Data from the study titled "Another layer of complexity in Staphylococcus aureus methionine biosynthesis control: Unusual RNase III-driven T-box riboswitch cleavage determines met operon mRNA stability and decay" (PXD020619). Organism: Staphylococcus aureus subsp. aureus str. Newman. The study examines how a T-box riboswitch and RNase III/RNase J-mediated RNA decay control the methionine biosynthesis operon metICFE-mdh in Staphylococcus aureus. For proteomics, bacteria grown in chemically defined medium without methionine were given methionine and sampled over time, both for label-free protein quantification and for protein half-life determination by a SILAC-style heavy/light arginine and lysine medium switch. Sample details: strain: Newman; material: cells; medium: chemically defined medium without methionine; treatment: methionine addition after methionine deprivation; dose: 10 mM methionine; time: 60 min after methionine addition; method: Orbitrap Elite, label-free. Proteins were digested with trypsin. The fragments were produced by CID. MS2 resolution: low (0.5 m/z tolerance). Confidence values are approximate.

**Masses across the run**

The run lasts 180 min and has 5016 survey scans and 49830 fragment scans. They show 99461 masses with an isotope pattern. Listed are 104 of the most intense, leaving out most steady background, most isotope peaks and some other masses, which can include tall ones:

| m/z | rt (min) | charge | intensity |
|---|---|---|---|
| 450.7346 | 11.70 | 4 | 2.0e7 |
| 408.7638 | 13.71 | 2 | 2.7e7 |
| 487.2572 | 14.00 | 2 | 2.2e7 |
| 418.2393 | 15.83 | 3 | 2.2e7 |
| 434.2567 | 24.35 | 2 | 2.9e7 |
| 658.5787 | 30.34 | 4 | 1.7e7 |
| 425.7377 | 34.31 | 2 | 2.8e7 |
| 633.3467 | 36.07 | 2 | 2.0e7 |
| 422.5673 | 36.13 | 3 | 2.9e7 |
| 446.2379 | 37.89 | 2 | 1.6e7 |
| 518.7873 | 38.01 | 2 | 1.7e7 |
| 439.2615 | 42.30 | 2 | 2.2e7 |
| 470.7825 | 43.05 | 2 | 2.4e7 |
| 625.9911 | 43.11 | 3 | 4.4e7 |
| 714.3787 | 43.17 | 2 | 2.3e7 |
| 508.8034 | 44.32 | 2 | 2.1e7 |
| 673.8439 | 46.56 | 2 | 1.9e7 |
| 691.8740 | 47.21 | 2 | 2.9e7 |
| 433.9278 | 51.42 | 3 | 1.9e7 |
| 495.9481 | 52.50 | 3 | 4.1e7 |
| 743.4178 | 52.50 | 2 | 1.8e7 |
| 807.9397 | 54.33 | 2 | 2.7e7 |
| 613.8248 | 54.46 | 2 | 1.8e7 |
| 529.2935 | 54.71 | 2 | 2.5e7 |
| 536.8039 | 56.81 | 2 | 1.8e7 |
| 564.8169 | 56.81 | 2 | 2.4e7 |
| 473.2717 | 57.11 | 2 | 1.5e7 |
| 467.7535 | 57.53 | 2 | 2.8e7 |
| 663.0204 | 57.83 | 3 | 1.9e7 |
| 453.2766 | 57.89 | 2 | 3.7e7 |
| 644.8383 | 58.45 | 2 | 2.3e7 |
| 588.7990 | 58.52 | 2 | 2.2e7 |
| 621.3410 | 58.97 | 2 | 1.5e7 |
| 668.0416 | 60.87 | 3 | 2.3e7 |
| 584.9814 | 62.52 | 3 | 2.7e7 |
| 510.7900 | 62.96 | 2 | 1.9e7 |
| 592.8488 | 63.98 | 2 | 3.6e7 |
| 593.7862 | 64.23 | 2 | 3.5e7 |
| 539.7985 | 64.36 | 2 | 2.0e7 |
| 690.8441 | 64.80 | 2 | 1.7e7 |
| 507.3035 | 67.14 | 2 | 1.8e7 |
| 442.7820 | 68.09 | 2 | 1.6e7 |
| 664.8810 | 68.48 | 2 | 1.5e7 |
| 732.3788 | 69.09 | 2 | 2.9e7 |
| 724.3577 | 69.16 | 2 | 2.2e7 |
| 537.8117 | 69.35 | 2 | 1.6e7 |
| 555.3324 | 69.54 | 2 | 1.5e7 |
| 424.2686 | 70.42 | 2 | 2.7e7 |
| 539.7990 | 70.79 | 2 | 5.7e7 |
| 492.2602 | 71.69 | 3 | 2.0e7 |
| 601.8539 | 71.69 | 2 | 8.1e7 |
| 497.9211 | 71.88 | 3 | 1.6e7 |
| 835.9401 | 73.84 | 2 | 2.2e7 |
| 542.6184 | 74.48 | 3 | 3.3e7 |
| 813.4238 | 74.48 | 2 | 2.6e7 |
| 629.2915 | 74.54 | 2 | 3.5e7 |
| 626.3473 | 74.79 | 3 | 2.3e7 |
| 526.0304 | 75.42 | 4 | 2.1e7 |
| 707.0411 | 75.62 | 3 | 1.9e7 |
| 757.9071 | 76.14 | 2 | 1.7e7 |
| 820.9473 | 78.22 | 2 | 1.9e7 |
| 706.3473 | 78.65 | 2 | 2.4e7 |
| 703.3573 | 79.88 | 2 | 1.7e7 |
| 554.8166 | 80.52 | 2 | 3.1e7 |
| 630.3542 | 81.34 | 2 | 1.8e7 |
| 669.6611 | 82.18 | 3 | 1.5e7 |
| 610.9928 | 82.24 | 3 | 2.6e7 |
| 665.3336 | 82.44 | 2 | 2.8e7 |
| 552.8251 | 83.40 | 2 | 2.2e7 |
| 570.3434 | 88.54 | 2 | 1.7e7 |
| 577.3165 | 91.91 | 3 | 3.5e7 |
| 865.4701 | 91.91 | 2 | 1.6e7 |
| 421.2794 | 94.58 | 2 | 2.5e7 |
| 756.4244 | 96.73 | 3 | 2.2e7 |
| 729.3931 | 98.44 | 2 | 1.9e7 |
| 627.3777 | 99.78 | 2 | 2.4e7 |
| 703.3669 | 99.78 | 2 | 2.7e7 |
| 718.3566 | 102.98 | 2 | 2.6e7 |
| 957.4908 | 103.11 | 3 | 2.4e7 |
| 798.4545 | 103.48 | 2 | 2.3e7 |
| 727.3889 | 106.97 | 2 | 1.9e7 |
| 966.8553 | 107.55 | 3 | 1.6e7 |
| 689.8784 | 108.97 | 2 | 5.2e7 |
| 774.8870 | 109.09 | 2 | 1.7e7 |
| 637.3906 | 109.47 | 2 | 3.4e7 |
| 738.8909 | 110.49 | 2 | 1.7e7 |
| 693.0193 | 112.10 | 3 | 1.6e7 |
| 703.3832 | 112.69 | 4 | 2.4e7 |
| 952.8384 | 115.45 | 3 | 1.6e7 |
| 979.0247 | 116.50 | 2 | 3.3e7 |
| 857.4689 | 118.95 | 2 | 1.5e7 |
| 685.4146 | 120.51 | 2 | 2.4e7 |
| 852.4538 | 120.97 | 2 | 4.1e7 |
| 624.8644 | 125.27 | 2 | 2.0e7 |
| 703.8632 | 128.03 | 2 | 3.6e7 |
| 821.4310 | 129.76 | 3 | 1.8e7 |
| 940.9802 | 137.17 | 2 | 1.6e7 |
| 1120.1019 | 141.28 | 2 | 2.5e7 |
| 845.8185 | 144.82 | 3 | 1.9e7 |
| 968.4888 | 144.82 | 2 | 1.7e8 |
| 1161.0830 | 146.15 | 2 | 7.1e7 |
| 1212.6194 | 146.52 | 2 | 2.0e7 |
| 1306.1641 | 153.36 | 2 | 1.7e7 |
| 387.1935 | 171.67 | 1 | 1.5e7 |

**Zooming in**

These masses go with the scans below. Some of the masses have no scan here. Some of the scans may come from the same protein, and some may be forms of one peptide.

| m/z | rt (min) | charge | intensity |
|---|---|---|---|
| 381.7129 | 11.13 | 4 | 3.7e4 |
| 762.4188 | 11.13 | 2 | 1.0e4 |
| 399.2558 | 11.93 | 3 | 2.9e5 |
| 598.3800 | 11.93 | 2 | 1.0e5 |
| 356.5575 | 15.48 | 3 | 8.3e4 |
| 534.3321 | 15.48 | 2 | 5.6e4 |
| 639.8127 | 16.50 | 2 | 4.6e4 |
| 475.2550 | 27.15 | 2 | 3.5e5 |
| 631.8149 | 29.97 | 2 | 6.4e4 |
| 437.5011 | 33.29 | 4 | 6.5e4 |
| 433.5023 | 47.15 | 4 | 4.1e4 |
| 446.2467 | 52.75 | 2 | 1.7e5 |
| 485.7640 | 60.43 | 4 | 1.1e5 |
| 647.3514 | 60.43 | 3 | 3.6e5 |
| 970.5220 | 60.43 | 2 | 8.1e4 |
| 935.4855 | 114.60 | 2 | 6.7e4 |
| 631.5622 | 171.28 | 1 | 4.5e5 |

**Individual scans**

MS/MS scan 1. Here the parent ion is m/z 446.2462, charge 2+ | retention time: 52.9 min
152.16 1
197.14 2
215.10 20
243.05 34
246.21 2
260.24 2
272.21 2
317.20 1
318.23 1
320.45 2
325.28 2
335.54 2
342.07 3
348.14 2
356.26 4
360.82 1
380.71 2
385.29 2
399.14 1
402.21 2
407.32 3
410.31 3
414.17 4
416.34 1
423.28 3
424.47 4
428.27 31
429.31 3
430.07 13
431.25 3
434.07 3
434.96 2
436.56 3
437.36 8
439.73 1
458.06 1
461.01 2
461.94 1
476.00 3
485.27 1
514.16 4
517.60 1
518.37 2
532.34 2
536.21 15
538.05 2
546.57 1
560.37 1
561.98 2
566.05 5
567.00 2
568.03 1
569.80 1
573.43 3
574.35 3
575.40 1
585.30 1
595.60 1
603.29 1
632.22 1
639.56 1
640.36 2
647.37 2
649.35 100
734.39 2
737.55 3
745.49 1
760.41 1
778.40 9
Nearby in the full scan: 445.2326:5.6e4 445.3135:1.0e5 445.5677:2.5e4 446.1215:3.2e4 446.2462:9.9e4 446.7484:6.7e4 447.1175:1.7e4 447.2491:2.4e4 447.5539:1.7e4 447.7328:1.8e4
Candidate peptides: {"LEIEM(ox)LK": "99%"}
Ion assignments:
y3: 407.32
y4: 536.21
y5: 649.35
y6: 778.40
b2: 243.05
b3: 356.26
a2: 215.10
prec-H2O(2+): 437.36

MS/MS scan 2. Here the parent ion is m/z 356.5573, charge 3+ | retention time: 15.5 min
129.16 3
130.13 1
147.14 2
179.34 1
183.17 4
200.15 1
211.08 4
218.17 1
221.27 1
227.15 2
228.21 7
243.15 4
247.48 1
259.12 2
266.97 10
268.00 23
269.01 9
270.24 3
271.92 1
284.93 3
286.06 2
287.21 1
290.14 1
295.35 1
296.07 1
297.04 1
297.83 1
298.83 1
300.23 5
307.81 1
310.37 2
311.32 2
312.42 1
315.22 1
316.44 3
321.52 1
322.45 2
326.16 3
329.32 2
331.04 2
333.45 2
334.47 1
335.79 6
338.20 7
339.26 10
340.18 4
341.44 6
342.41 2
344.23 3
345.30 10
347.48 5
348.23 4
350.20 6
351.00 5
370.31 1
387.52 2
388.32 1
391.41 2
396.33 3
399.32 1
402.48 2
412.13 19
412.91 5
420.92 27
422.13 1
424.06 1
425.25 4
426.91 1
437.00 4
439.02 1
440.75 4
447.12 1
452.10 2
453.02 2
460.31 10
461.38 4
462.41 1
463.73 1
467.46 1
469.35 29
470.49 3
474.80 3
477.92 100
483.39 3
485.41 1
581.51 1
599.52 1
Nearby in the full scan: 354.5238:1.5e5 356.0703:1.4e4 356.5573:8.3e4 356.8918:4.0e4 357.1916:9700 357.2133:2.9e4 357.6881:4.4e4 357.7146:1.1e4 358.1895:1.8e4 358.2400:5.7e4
Candidate peptides: {"LNQINKPLK": "99%"}
Ion assignments:
y5(2+): 300.23
y7(2+): 420.92
y8(2+): 477.92
b2: 228.21
b4: 469.35
b3-H2O: 338.20
y3-H2O or b3-NH3: 339.26
b4+i: 470.49

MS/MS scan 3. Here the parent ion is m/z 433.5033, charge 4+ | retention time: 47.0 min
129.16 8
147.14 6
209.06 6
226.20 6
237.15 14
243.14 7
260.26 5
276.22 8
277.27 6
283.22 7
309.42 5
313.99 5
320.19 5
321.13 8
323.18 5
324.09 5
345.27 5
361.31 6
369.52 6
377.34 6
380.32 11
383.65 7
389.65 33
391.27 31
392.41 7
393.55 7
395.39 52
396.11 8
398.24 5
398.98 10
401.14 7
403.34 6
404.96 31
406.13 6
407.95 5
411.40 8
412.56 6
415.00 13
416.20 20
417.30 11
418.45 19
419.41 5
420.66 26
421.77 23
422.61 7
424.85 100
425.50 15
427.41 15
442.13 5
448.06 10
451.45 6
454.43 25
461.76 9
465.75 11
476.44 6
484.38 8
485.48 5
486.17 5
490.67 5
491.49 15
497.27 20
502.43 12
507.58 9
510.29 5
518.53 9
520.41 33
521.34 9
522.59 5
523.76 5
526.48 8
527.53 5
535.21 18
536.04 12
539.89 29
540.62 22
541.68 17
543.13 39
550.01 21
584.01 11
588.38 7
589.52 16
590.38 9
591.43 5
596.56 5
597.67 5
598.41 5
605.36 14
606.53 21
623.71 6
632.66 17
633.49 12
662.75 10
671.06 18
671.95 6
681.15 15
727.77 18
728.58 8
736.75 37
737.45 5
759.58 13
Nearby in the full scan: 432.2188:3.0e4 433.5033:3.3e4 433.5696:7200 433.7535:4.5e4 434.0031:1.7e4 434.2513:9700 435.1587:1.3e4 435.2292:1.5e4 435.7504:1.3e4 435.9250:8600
Candidate peptides: {"NKKPPYKLEIEMLK": "99%"}
Ion assignments:
y1: 147.14
y2: 260.26
y3: 391.27
y4: 520.41
y8(2+): 502.43
y9(2+): 584.01
y9(3+): 389.65
y10(2+): 632.66
y11(2+): 681.15
b9(2+): 550.01
b10(2+): 606.53
b10(3+): 404.96
b11(2+): 671.06
b12(2+): 736.75
y3+i: 392.41
y4+i: 521.34

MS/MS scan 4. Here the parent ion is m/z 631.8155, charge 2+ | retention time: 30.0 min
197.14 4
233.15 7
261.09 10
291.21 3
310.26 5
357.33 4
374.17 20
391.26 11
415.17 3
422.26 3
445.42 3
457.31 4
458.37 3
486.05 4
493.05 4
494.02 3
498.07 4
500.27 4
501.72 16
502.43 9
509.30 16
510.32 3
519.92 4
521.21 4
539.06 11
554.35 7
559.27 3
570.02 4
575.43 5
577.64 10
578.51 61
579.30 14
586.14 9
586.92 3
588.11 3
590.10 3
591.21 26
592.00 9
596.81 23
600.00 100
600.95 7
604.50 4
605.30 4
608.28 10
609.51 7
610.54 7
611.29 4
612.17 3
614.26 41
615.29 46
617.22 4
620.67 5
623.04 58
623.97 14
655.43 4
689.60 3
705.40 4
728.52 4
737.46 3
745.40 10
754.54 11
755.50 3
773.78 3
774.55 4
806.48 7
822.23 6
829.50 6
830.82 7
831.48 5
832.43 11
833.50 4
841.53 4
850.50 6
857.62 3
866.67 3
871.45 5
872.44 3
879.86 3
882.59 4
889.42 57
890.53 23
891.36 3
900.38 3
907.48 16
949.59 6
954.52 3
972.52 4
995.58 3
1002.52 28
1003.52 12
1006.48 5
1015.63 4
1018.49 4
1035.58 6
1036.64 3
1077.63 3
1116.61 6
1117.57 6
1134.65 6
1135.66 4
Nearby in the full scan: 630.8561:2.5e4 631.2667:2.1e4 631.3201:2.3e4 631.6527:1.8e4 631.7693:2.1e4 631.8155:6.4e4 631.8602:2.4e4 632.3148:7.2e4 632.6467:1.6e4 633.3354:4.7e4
Candidate peptides: {"M(ox)LLGSHVSMSGK": "99%"}
Ion assignments:
y3: 291.21
y4: 422.26
y5: 509.30
y6: 608.28
y7: 745.40
y8: 832.43
y9: 889.42
y10: 1002.52
y10(2+): 501.72
b2: 261.09
b3: 374.17
b6: 655.43
b7: 754.54
b8: 841.53
b9: 972.52
b11: 1116.61
y6-NH3: 591.21
y9-H2O: 871.45
b5-H2O: 500.27
b9-H2O: 954.52
a2: 233.15
prec-H2O(2+): 623.04
y5+i: 510.32
b7+i: 755.50
y8+i: 833.50
y9+i: 890.53
y10+i: 1003.52

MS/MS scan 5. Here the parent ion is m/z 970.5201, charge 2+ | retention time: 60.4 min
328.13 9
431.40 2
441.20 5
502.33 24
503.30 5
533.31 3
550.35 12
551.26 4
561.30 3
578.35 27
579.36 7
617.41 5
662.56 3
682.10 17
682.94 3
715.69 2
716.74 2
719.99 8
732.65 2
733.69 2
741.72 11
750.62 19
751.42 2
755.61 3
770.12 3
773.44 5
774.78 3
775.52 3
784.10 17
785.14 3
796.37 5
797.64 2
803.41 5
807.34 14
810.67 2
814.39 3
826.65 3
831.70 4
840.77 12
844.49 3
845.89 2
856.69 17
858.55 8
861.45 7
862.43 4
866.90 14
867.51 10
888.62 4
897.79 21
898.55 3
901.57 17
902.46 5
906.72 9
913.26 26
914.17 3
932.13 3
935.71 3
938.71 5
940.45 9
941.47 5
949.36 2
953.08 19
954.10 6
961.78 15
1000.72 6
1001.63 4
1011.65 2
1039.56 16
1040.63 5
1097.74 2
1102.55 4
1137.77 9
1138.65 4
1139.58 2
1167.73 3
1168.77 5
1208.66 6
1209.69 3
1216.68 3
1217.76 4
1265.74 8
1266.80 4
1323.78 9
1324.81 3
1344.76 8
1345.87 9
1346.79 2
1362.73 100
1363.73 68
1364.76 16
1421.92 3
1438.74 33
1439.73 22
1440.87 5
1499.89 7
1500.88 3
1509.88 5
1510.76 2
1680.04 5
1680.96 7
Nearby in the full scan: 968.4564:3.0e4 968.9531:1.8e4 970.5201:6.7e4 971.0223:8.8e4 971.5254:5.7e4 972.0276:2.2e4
Candidate peptides: {"DIVLHPGAHVGAGVDAGINK": "99%"}
Ion assignments:
y4: 431.40
y5: 502.33
y6: 617.41
y8: 773.44
y9: 844.49
y10: 901.57
y12: 1137.77
y13: 1208.66
y14: 1265.74
y15: 1362.73
y15(2+): 682.10
y16: 1499.89
y16(2+): 750.62
y17(2+): 807.34
y18(2+): 856.69
y19(2+): 913.26
b3: 328.13
b4: 441.20
b5: 578.35
b8: 803.41
b9: 940.45
b10: 1039.56
b12: 1167.73
b14: 1323.78
b15: 1438.74
b16: 1509.88
b17(2+): 784.10
b18: 1680.04
y15-H2O: 1344.76
a5: 550.35
a8: 775.52
prec-H2O(2+): 961.78
y5+i: 503.30
b5+i: 579.36
y10+i: 902.46
b9+i: 941.47
b10+i: 1040.63
y12+i: 1138.65
y13+i: 1209.69
y14+i: 1266.80
b14+i: 1324.81
y15+i: 1363.73
b15+i: 1439.73
y16+i: 1500.88
b16+i: 1510.76

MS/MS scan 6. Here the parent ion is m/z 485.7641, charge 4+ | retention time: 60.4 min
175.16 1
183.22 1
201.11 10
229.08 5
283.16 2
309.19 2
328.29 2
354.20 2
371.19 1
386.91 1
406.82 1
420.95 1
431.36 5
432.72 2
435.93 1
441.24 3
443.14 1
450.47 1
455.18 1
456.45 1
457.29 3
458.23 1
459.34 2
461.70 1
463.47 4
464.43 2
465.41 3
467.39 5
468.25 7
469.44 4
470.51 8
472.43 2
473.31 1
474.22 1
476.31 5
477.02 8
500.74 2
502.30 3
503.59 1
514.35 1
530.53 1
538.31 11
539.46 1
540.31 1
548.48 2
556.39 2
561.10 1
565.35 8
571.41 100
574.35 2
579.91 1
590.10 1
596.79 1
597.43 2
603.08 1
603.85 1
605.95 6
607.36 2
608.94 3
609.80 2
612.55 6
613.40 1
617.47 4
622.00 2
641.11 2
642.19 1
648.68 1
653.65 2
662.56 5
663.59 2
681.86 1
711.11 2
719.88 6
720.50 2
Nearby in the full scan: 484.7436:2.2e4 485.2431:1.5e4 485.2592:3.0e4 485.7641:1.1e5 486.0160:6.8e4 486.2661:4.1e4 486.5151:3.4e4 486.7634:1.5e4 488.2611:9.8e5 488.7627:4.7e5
Same neutral mass as scan 5, at another charge and at about the same time. Shared peaks include scan 5's b4, y4, y5 and y6.
Candidate peptides: {"DIVLHPGAHVGAGVDAGINK": "99%"}
Ion assignments:
y4: 431.36
y5: 502.30
y6: 617.47
y17(3+): 538.31
y18(3+): 571.41
b2: 229.08
b4: 441.24
b14(2+): 662.56
b15(2+): 719.88
y18-H2O(3+): 565.35
a2: 201.11

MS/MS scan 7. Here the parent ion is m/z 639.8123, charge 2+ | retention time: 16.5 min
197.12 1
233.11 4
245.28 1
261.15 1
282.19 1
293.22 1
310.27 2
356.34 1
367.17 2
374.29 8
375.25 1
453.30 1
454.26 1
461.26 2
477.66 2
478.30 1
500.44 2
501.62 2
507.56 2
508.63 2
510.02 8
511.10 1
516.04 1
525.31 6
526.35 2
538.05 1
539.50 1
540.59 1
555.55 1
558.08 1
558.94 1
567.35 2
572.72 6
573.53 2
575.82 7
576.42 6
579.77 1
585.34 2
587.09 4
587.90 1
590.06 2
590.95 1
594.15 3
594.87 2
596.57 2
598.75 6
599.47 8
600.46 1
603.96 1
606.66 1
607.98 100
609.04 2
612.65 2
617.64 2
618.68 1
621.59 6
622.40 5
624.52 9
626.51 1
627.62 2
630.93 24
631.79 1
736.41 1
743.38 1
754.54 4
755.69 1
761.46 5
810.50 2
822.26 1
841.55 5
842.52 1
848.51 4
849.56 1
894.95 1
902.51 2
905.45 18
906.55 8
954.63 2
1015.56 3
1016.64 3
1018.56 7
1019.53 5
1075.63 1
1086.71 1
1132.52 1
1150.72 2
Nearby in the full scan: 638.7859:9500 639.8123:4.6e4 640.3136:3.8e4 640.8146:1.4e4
Relative to scan 4, the neutral mass is about 15.99 Da heavier. Recurring here: that scan's b3, b7 and b8. Moved by the same mass: scan 4's y5 to 525.31, y6 to 624.52, y7 to 761.46, y8 to 848.51, y9 to 905.45.
Candidate peptides: {"M(ox)LLGSHVSM(ox)SGK": "99%"}
Ion assignments:
y5: 525.31
y6: 624.52
y7: 761.46
y8: 848.51
y9: 905.45
y10: 1018.56
y10(2+): 510.02
b3: 374.29
b7: 754.54
b8: 841.55
b5-H2O: 500.44
prec-H2O(2+): 630.93
b3+i: 375.25
y5+i: 526.35
b7+i: 755.69
b8+i: 842.52
y8+i: 849.56
y9+i: 906.55
y10+i: 1019.53

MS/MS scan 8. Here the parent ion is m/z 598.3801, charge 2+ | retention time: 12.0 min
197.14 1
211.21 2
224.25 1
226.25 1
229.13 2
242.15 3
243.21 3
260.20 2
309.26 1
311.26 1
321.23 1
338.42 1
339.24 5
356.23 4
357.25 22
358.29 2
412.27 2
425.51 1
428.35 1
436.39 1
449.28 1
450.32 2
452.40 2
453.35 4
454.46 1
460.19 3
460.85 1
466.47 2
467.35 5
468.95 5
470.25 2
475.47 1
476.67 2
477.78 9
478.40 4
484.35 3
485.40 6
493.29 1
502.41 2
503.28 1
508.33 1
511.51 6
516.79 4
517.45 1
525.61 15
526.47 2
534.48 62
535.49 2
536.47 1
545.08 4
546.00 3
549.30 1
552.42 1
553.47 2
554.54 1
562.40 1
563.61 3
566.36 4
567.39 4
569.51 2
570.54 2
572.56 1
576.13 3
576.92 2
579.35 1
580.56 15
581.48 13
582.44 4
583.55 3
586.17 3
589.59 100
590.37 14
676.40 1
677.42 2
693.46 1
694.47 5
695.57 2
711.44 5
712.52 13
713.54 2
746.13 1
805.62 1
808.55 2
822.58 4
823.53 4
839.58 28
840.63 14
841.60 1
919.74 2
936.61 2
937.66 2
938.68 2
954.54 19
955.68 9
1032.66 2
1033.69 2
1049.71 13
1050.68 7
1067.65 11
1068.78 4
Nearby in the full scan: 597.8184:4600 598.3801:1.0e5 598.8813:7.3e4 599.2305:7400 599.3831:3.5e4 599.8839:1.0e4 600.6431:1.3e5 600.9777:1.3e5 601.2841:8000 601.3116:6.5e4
Candidate peptides: {"KLNQINKPLK": "99%"}
Ion assignments:
y3: 357.25
y4: 485.40
y6: 712.52
y8: 954.54
y8(2+): 477.78
y9: 1067.65
y9(2+): 534.48
b3: 356.23
b4: 484.35
b6: 711.44
b7: 839.58
b8: 936.61
b9: 1049.71
y2-NH3: 243.21
y8-NH3: 937.66
prec-H2O(2+): 589.59
y3+i: 358.29
y6+i: 713.54
y8-NH3+i: 938.68
y8+i: 955.68
y9+i: 1068.78

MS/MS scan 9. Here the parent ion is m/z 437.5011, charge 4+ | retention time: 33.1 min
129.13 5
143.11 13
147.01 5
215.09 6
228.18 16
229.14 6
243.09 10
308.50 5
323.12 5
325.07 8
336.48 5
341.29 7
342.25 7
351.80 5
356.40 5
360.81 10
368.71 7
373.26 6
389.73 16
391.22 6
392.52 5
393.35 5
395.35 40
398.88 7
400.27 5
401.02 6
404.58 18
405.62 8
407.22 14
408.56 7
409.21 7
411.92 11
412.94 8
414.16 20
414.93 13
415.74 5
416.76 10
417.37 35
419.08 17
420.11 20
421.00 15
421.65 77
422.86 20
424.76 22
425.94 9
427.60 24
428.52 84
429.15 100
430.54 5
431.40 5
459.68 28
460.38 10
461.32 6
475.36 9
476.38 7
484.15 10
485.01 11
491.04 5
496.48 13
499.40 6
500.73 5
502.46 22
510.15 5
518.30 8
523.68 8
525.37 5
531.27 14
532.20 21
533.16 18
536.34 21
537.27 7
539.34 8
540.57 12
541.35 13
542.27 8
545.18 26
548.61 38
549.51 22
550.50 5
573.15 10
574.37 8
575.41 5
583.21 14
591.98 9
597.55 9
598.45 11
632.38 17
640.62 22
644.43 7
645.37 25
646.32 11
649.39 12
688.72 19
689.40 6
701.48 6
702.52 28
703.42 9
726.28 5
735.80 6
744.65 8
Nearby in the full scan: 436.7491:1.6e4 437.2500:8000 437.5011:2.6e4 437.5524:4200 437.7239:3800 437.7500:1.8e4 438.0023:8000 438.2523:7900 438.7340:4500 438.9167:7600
Relative to scan 3, this peptide measures about 15.99 Da heavier. Recurring here: scan 3's y1. Shifted by that mass, divided by the ion's charge: scan 3's y3 to 407.22, y4 to 536.34, y9(2+) to 591.98, y9(3+) to 395.35, y10(2+) to 640.62.
Candidate peptides: {"NKKPPYKLEIEM(ox)LK": "99%"}
Ion assignments:
y1: 147.01
y3: 407.22
y4: 536.34
y5: 649.39
y9(2+): 591.98
y9(3+): 395.35
y10(2+): 640.62
b7(2+): 429.15
y4-H2O: 518.30
y4+i: 537.27

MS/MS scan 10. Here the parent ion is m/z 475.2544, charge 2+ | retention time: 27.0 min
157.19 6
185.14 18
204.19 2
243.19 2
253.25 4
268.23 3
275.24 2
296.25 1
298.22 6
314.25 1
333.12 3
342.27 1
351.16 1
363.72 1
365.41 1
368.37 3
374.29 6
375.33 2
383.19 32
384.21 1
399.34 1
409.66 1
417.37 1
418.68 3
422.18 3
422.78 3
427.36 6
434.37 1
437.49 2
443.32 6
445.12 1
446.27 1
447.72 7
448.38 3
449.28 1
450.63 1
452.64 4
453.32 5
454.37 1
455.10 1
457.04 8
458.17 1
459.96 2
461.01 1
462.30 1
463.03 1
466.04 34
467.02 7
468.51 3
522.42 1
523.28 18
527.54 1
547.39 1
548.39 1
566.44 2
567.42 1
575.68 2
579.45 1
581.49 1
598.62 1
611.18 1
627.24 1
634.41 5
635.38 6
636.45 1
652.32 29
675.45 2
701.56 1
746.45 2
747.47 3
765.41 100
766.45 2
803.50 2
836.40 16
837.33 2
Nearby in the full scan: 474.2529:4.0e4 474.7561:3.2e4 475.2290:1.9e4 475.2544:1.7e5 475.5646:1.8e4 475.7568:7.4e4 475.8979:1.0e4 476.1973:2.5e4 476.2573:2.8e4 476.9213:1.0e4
Candidate peptides: {"IALETM(ox)AGK": "99%"}
Ion assignments:
y3: 275.24
y4: 422.18
y5: 523.28
y6: 652.32
y7: 765.41
y7(2+): 383.19
y8: 836.40
y8(2+): 418.68
b2: 185.14
b3: 298.22
b4: 427.36
b6: 675.45
b7: 746.45
y6-NH3: 635.38
y7-H2O: 747.47
a2: 157.19
prec-H2O(2+): 466.04
y6-NH3+i: 636.45
y7+i: 766.45
y8+i: 837.33

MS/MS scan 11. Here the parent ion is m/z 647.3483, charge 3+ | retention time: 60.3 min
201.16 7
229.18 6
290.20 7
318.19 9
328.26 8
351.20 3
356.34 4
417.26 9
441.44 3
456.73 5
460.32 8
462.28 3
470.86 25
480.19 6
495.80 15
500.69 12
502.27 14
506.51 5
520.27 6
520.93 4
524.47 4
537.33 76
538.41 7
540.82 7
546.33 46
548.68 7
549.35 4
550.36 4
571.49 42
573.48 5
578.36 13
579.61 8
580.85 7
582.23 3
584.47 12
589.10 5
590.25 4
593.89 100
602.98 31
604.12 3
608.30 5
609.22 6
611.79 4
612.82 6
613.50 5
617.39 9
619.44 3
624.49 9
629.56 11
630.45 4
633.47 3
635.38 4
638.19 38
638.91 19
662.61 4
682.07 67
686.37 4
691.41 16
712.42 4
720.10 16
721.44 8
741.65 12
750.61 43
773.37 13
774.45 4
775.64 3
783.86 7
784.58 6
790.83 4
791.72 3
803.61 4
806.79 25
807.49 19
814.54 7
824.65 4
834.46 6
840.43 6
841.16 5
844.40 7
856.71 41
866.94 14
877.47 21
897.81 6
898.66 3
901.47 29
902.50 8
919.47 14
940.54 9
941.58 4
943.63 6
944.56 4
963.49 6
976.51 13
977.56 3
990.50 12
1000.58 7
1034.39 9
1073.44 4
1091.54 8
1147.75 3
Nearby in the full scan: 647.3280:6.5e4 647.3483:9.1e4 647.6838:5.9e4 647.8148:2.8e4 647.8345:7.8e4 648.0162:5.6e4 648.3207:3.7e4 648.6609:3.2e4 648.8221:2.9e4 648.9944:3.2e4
The same neutral mass as scan 5, in a different charge state and at about the same time. Recurring here: scan 5's y5, y6, y8, y9, y10, y15(2+), y16(2+) and y18(2+).
Candidate peptides: {"DIVLHPGAHVGAGVDAGINK": "99%"}
Ion assignments:
y5: 502.27
y6: 617.39
y8: 773.37
y9: 844.40
y10: 901.47
y11: 1000.58
y14(2+): 633.47
y15(2+): 682.07
y16(2+): 750.61
y17(2+): 806.79
y18(2+): 856.71
y18(3+): 571.49
b2: 229.18
b3: 328.26
b5: 578.36
b9: 940.54
b9(2+): 470.86
b12(2+): 584.47
b13(2+): 612.82
b15(2+): 720.10
y14-H2O(2+): 624.49
a2: 201.16
y11(2+) or y16(3+): 500.69
y8+i: 774.45
y10+i: 902.50
b9+i: 941.58

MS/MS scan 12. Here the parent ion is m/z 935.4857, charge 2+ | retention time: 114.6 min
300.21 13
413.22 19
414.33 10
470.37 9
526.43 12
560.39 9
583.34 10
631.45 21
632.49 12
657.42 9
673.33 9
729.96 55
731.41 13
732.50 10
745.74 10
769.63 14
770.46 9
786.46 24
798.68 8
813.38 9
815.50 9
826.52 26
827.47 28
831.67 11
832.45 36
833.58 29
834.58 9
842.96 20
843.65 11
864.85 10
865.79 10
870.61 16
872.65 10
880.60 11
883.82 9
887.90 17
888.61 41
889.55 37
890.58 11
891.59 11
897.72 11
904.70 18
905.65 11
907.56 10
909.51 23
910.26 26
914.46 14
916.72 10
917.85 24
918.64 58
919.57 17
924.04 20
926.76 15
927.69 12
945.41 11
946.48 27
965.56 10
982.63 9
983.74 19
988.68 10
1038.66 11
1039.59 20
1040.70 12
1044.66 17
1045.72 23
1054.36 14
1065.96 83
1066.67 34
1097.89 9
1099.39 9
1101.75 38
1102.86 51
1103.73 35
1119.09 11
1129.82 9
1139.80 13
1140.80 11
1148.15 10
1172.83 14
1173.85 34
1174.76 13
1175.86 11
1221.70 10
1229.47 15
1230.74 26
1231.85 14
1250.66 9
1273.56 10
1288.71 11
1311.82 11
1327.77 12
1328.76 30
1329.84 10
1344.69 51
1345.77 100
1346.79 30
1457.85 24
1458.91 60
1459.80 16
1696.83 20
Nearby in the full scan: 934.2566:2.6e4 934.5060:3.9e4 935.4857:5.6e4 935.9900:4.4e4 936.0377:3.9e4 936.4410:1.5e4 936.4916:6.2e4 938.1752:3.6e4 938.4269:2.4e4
Candidate peptides: {"(cam)-IIEGLNEVLTNDNNVR": "30%", "IIEGLNE(cam)VLTNDNNVR": "5%"}
These differ only in where the modification sits.
Ion assignments, taking the likeliest candidate:
y6: 731.41
y7: 832.45
y8: 945.41
y9: 1044.66
y10: 1173.85
y13: 1457.85
b3: 413.22
b4: 470.37
b5: 583.34
b7: 826.52
b9: 1038.66
b10: 1139.80
y7-NH3: 815.50
b8-H2O: 907.56
prec-H2O(2+): 926.76
b10+i: 1140.80
y10+i: 1174.76

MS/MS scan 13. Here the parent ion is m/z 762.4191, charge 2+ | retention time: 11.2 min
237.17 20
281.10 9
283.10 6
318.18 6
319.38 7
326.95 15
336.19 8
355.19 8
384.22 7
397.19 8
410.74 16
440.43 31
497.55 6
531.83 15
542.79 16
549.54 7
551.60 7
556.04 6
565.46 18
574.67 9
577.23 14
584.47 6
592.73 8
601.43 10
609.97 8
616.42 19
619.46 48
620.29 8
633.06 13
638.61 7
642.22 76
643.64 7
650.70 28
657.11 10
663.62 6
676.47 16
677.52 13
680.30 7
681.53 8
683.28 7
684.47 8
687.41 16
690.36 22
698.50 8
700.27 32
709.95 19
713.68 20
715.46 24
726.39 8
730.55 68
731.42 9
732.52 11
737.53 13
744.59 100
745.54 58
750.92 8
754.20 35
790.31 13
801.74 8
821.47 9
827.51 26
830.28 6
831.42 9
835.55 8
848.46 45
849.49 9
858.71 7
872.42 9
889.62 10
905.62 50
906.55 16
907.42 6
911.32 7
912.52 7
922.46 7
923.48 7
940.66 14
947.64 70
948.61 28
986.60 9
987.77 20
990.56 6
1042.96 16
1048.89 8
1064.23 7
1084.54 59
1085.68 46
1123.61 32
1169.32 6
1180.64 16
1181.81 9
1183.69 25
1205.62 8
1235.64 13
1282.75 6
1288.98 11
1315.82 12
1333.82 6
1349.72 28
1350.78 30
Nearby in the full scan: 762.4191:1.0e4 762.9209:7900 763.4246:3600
Candidate peptides: {"IKVVHVNDSKNDR": "85%", "LKVVHVNDSKNDR": "15%"}
Leucine and isoleucine cannot be told apart here.
Ion assignments, taking the likeliest candidate:
y5: 619.46
y7: 848.46
y8: 947.64
y9: 1084.54
y10: 1183.69
y11: 1282.75
y11(2+): 642.22
b4: 440.43
b6: 676.47
b8: 905.62
b12: 1349.72
y5-H2O: 601.43
y7-NH3: 831.42
a5: 549.54
y5+i: 620.29
y7+i: 849.49
b8+i: 906.55
y8+i: 948.61
y9+i: 1085.68

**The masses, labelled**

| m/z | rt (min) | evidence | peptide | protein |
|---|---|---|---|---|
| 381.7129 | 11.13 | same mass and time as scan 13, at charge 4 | IKVVHVNDSKNDR | nfo |
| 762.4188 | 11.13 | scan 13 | IKVVHVNDSKNDR | nfo |
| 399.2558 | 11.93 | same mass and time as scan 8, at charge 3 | KLNQINKPLK | Metallo-beta-lactamase superfamily protein (A0A0H3KGQ4) |
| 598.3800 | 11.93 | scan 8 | KLNQINKPLK | Metallo-beta-lactamase superfamily protein (A0A0H3KGQ4) |
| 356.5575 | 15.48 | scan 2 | LNQINKPLK | Metallo-beta-lactamase superfamily protein (A0A0H3KGQ4) |
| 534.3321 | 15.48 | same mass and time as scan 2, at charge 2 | LNQINKPLK | Metallo-beta-lactamase superfamily protein (A0A0H3KGQ4) |
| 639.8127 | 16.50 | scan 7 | M(ox)LLGSHVSM(ox)SGK | nfo |
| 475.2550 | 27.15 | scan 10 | IALETM(ox)AGK | nfo |
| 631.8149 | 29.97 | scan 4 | M(ox)LLGSHVSMSGK | nfo |
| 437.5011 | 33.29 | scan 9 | NKKPPYKLEIEM(ox)LK | nfo |
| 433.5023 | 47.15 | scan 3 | NKKPPYKLEIEMLK | nfo |
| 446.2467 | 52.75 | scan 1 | LEIEM(ox)LK | nfo |
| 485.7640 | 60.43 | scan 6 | DIVLHPGAHVGAGVDAGINK | nfo |
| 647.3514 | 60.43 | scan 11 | DIVLHPGAHVGAGVDAGINK | nfo |
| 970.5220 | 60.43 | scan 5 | DIVLHPGAHVGAGVDAGINK | nfo |
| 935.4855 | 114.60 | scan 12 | (cam)-IIEGLNEVLTNDNNVR (only a guess) | nfo, if the peptide is right |
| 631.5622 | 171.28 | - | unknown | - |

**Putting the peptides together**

- Scans 1, 3, 4, 5, 6, 7, 9, 10, 11 and 13: 6 peptides of Probable endonuclease 4 (nfo, A6QHA0). These scans cover residues 1-12, 105-124, 141-149, 209-221 and 268-281 of its 296 residues. Scan 12 may belong here too.
- Scans 2 and 8: 2 peptides of Metallo-beta-lactamase superfamily protein (NWMN_1449, A0A0H3KGQ4). These scans cover residues 39-48 of its 207 residues.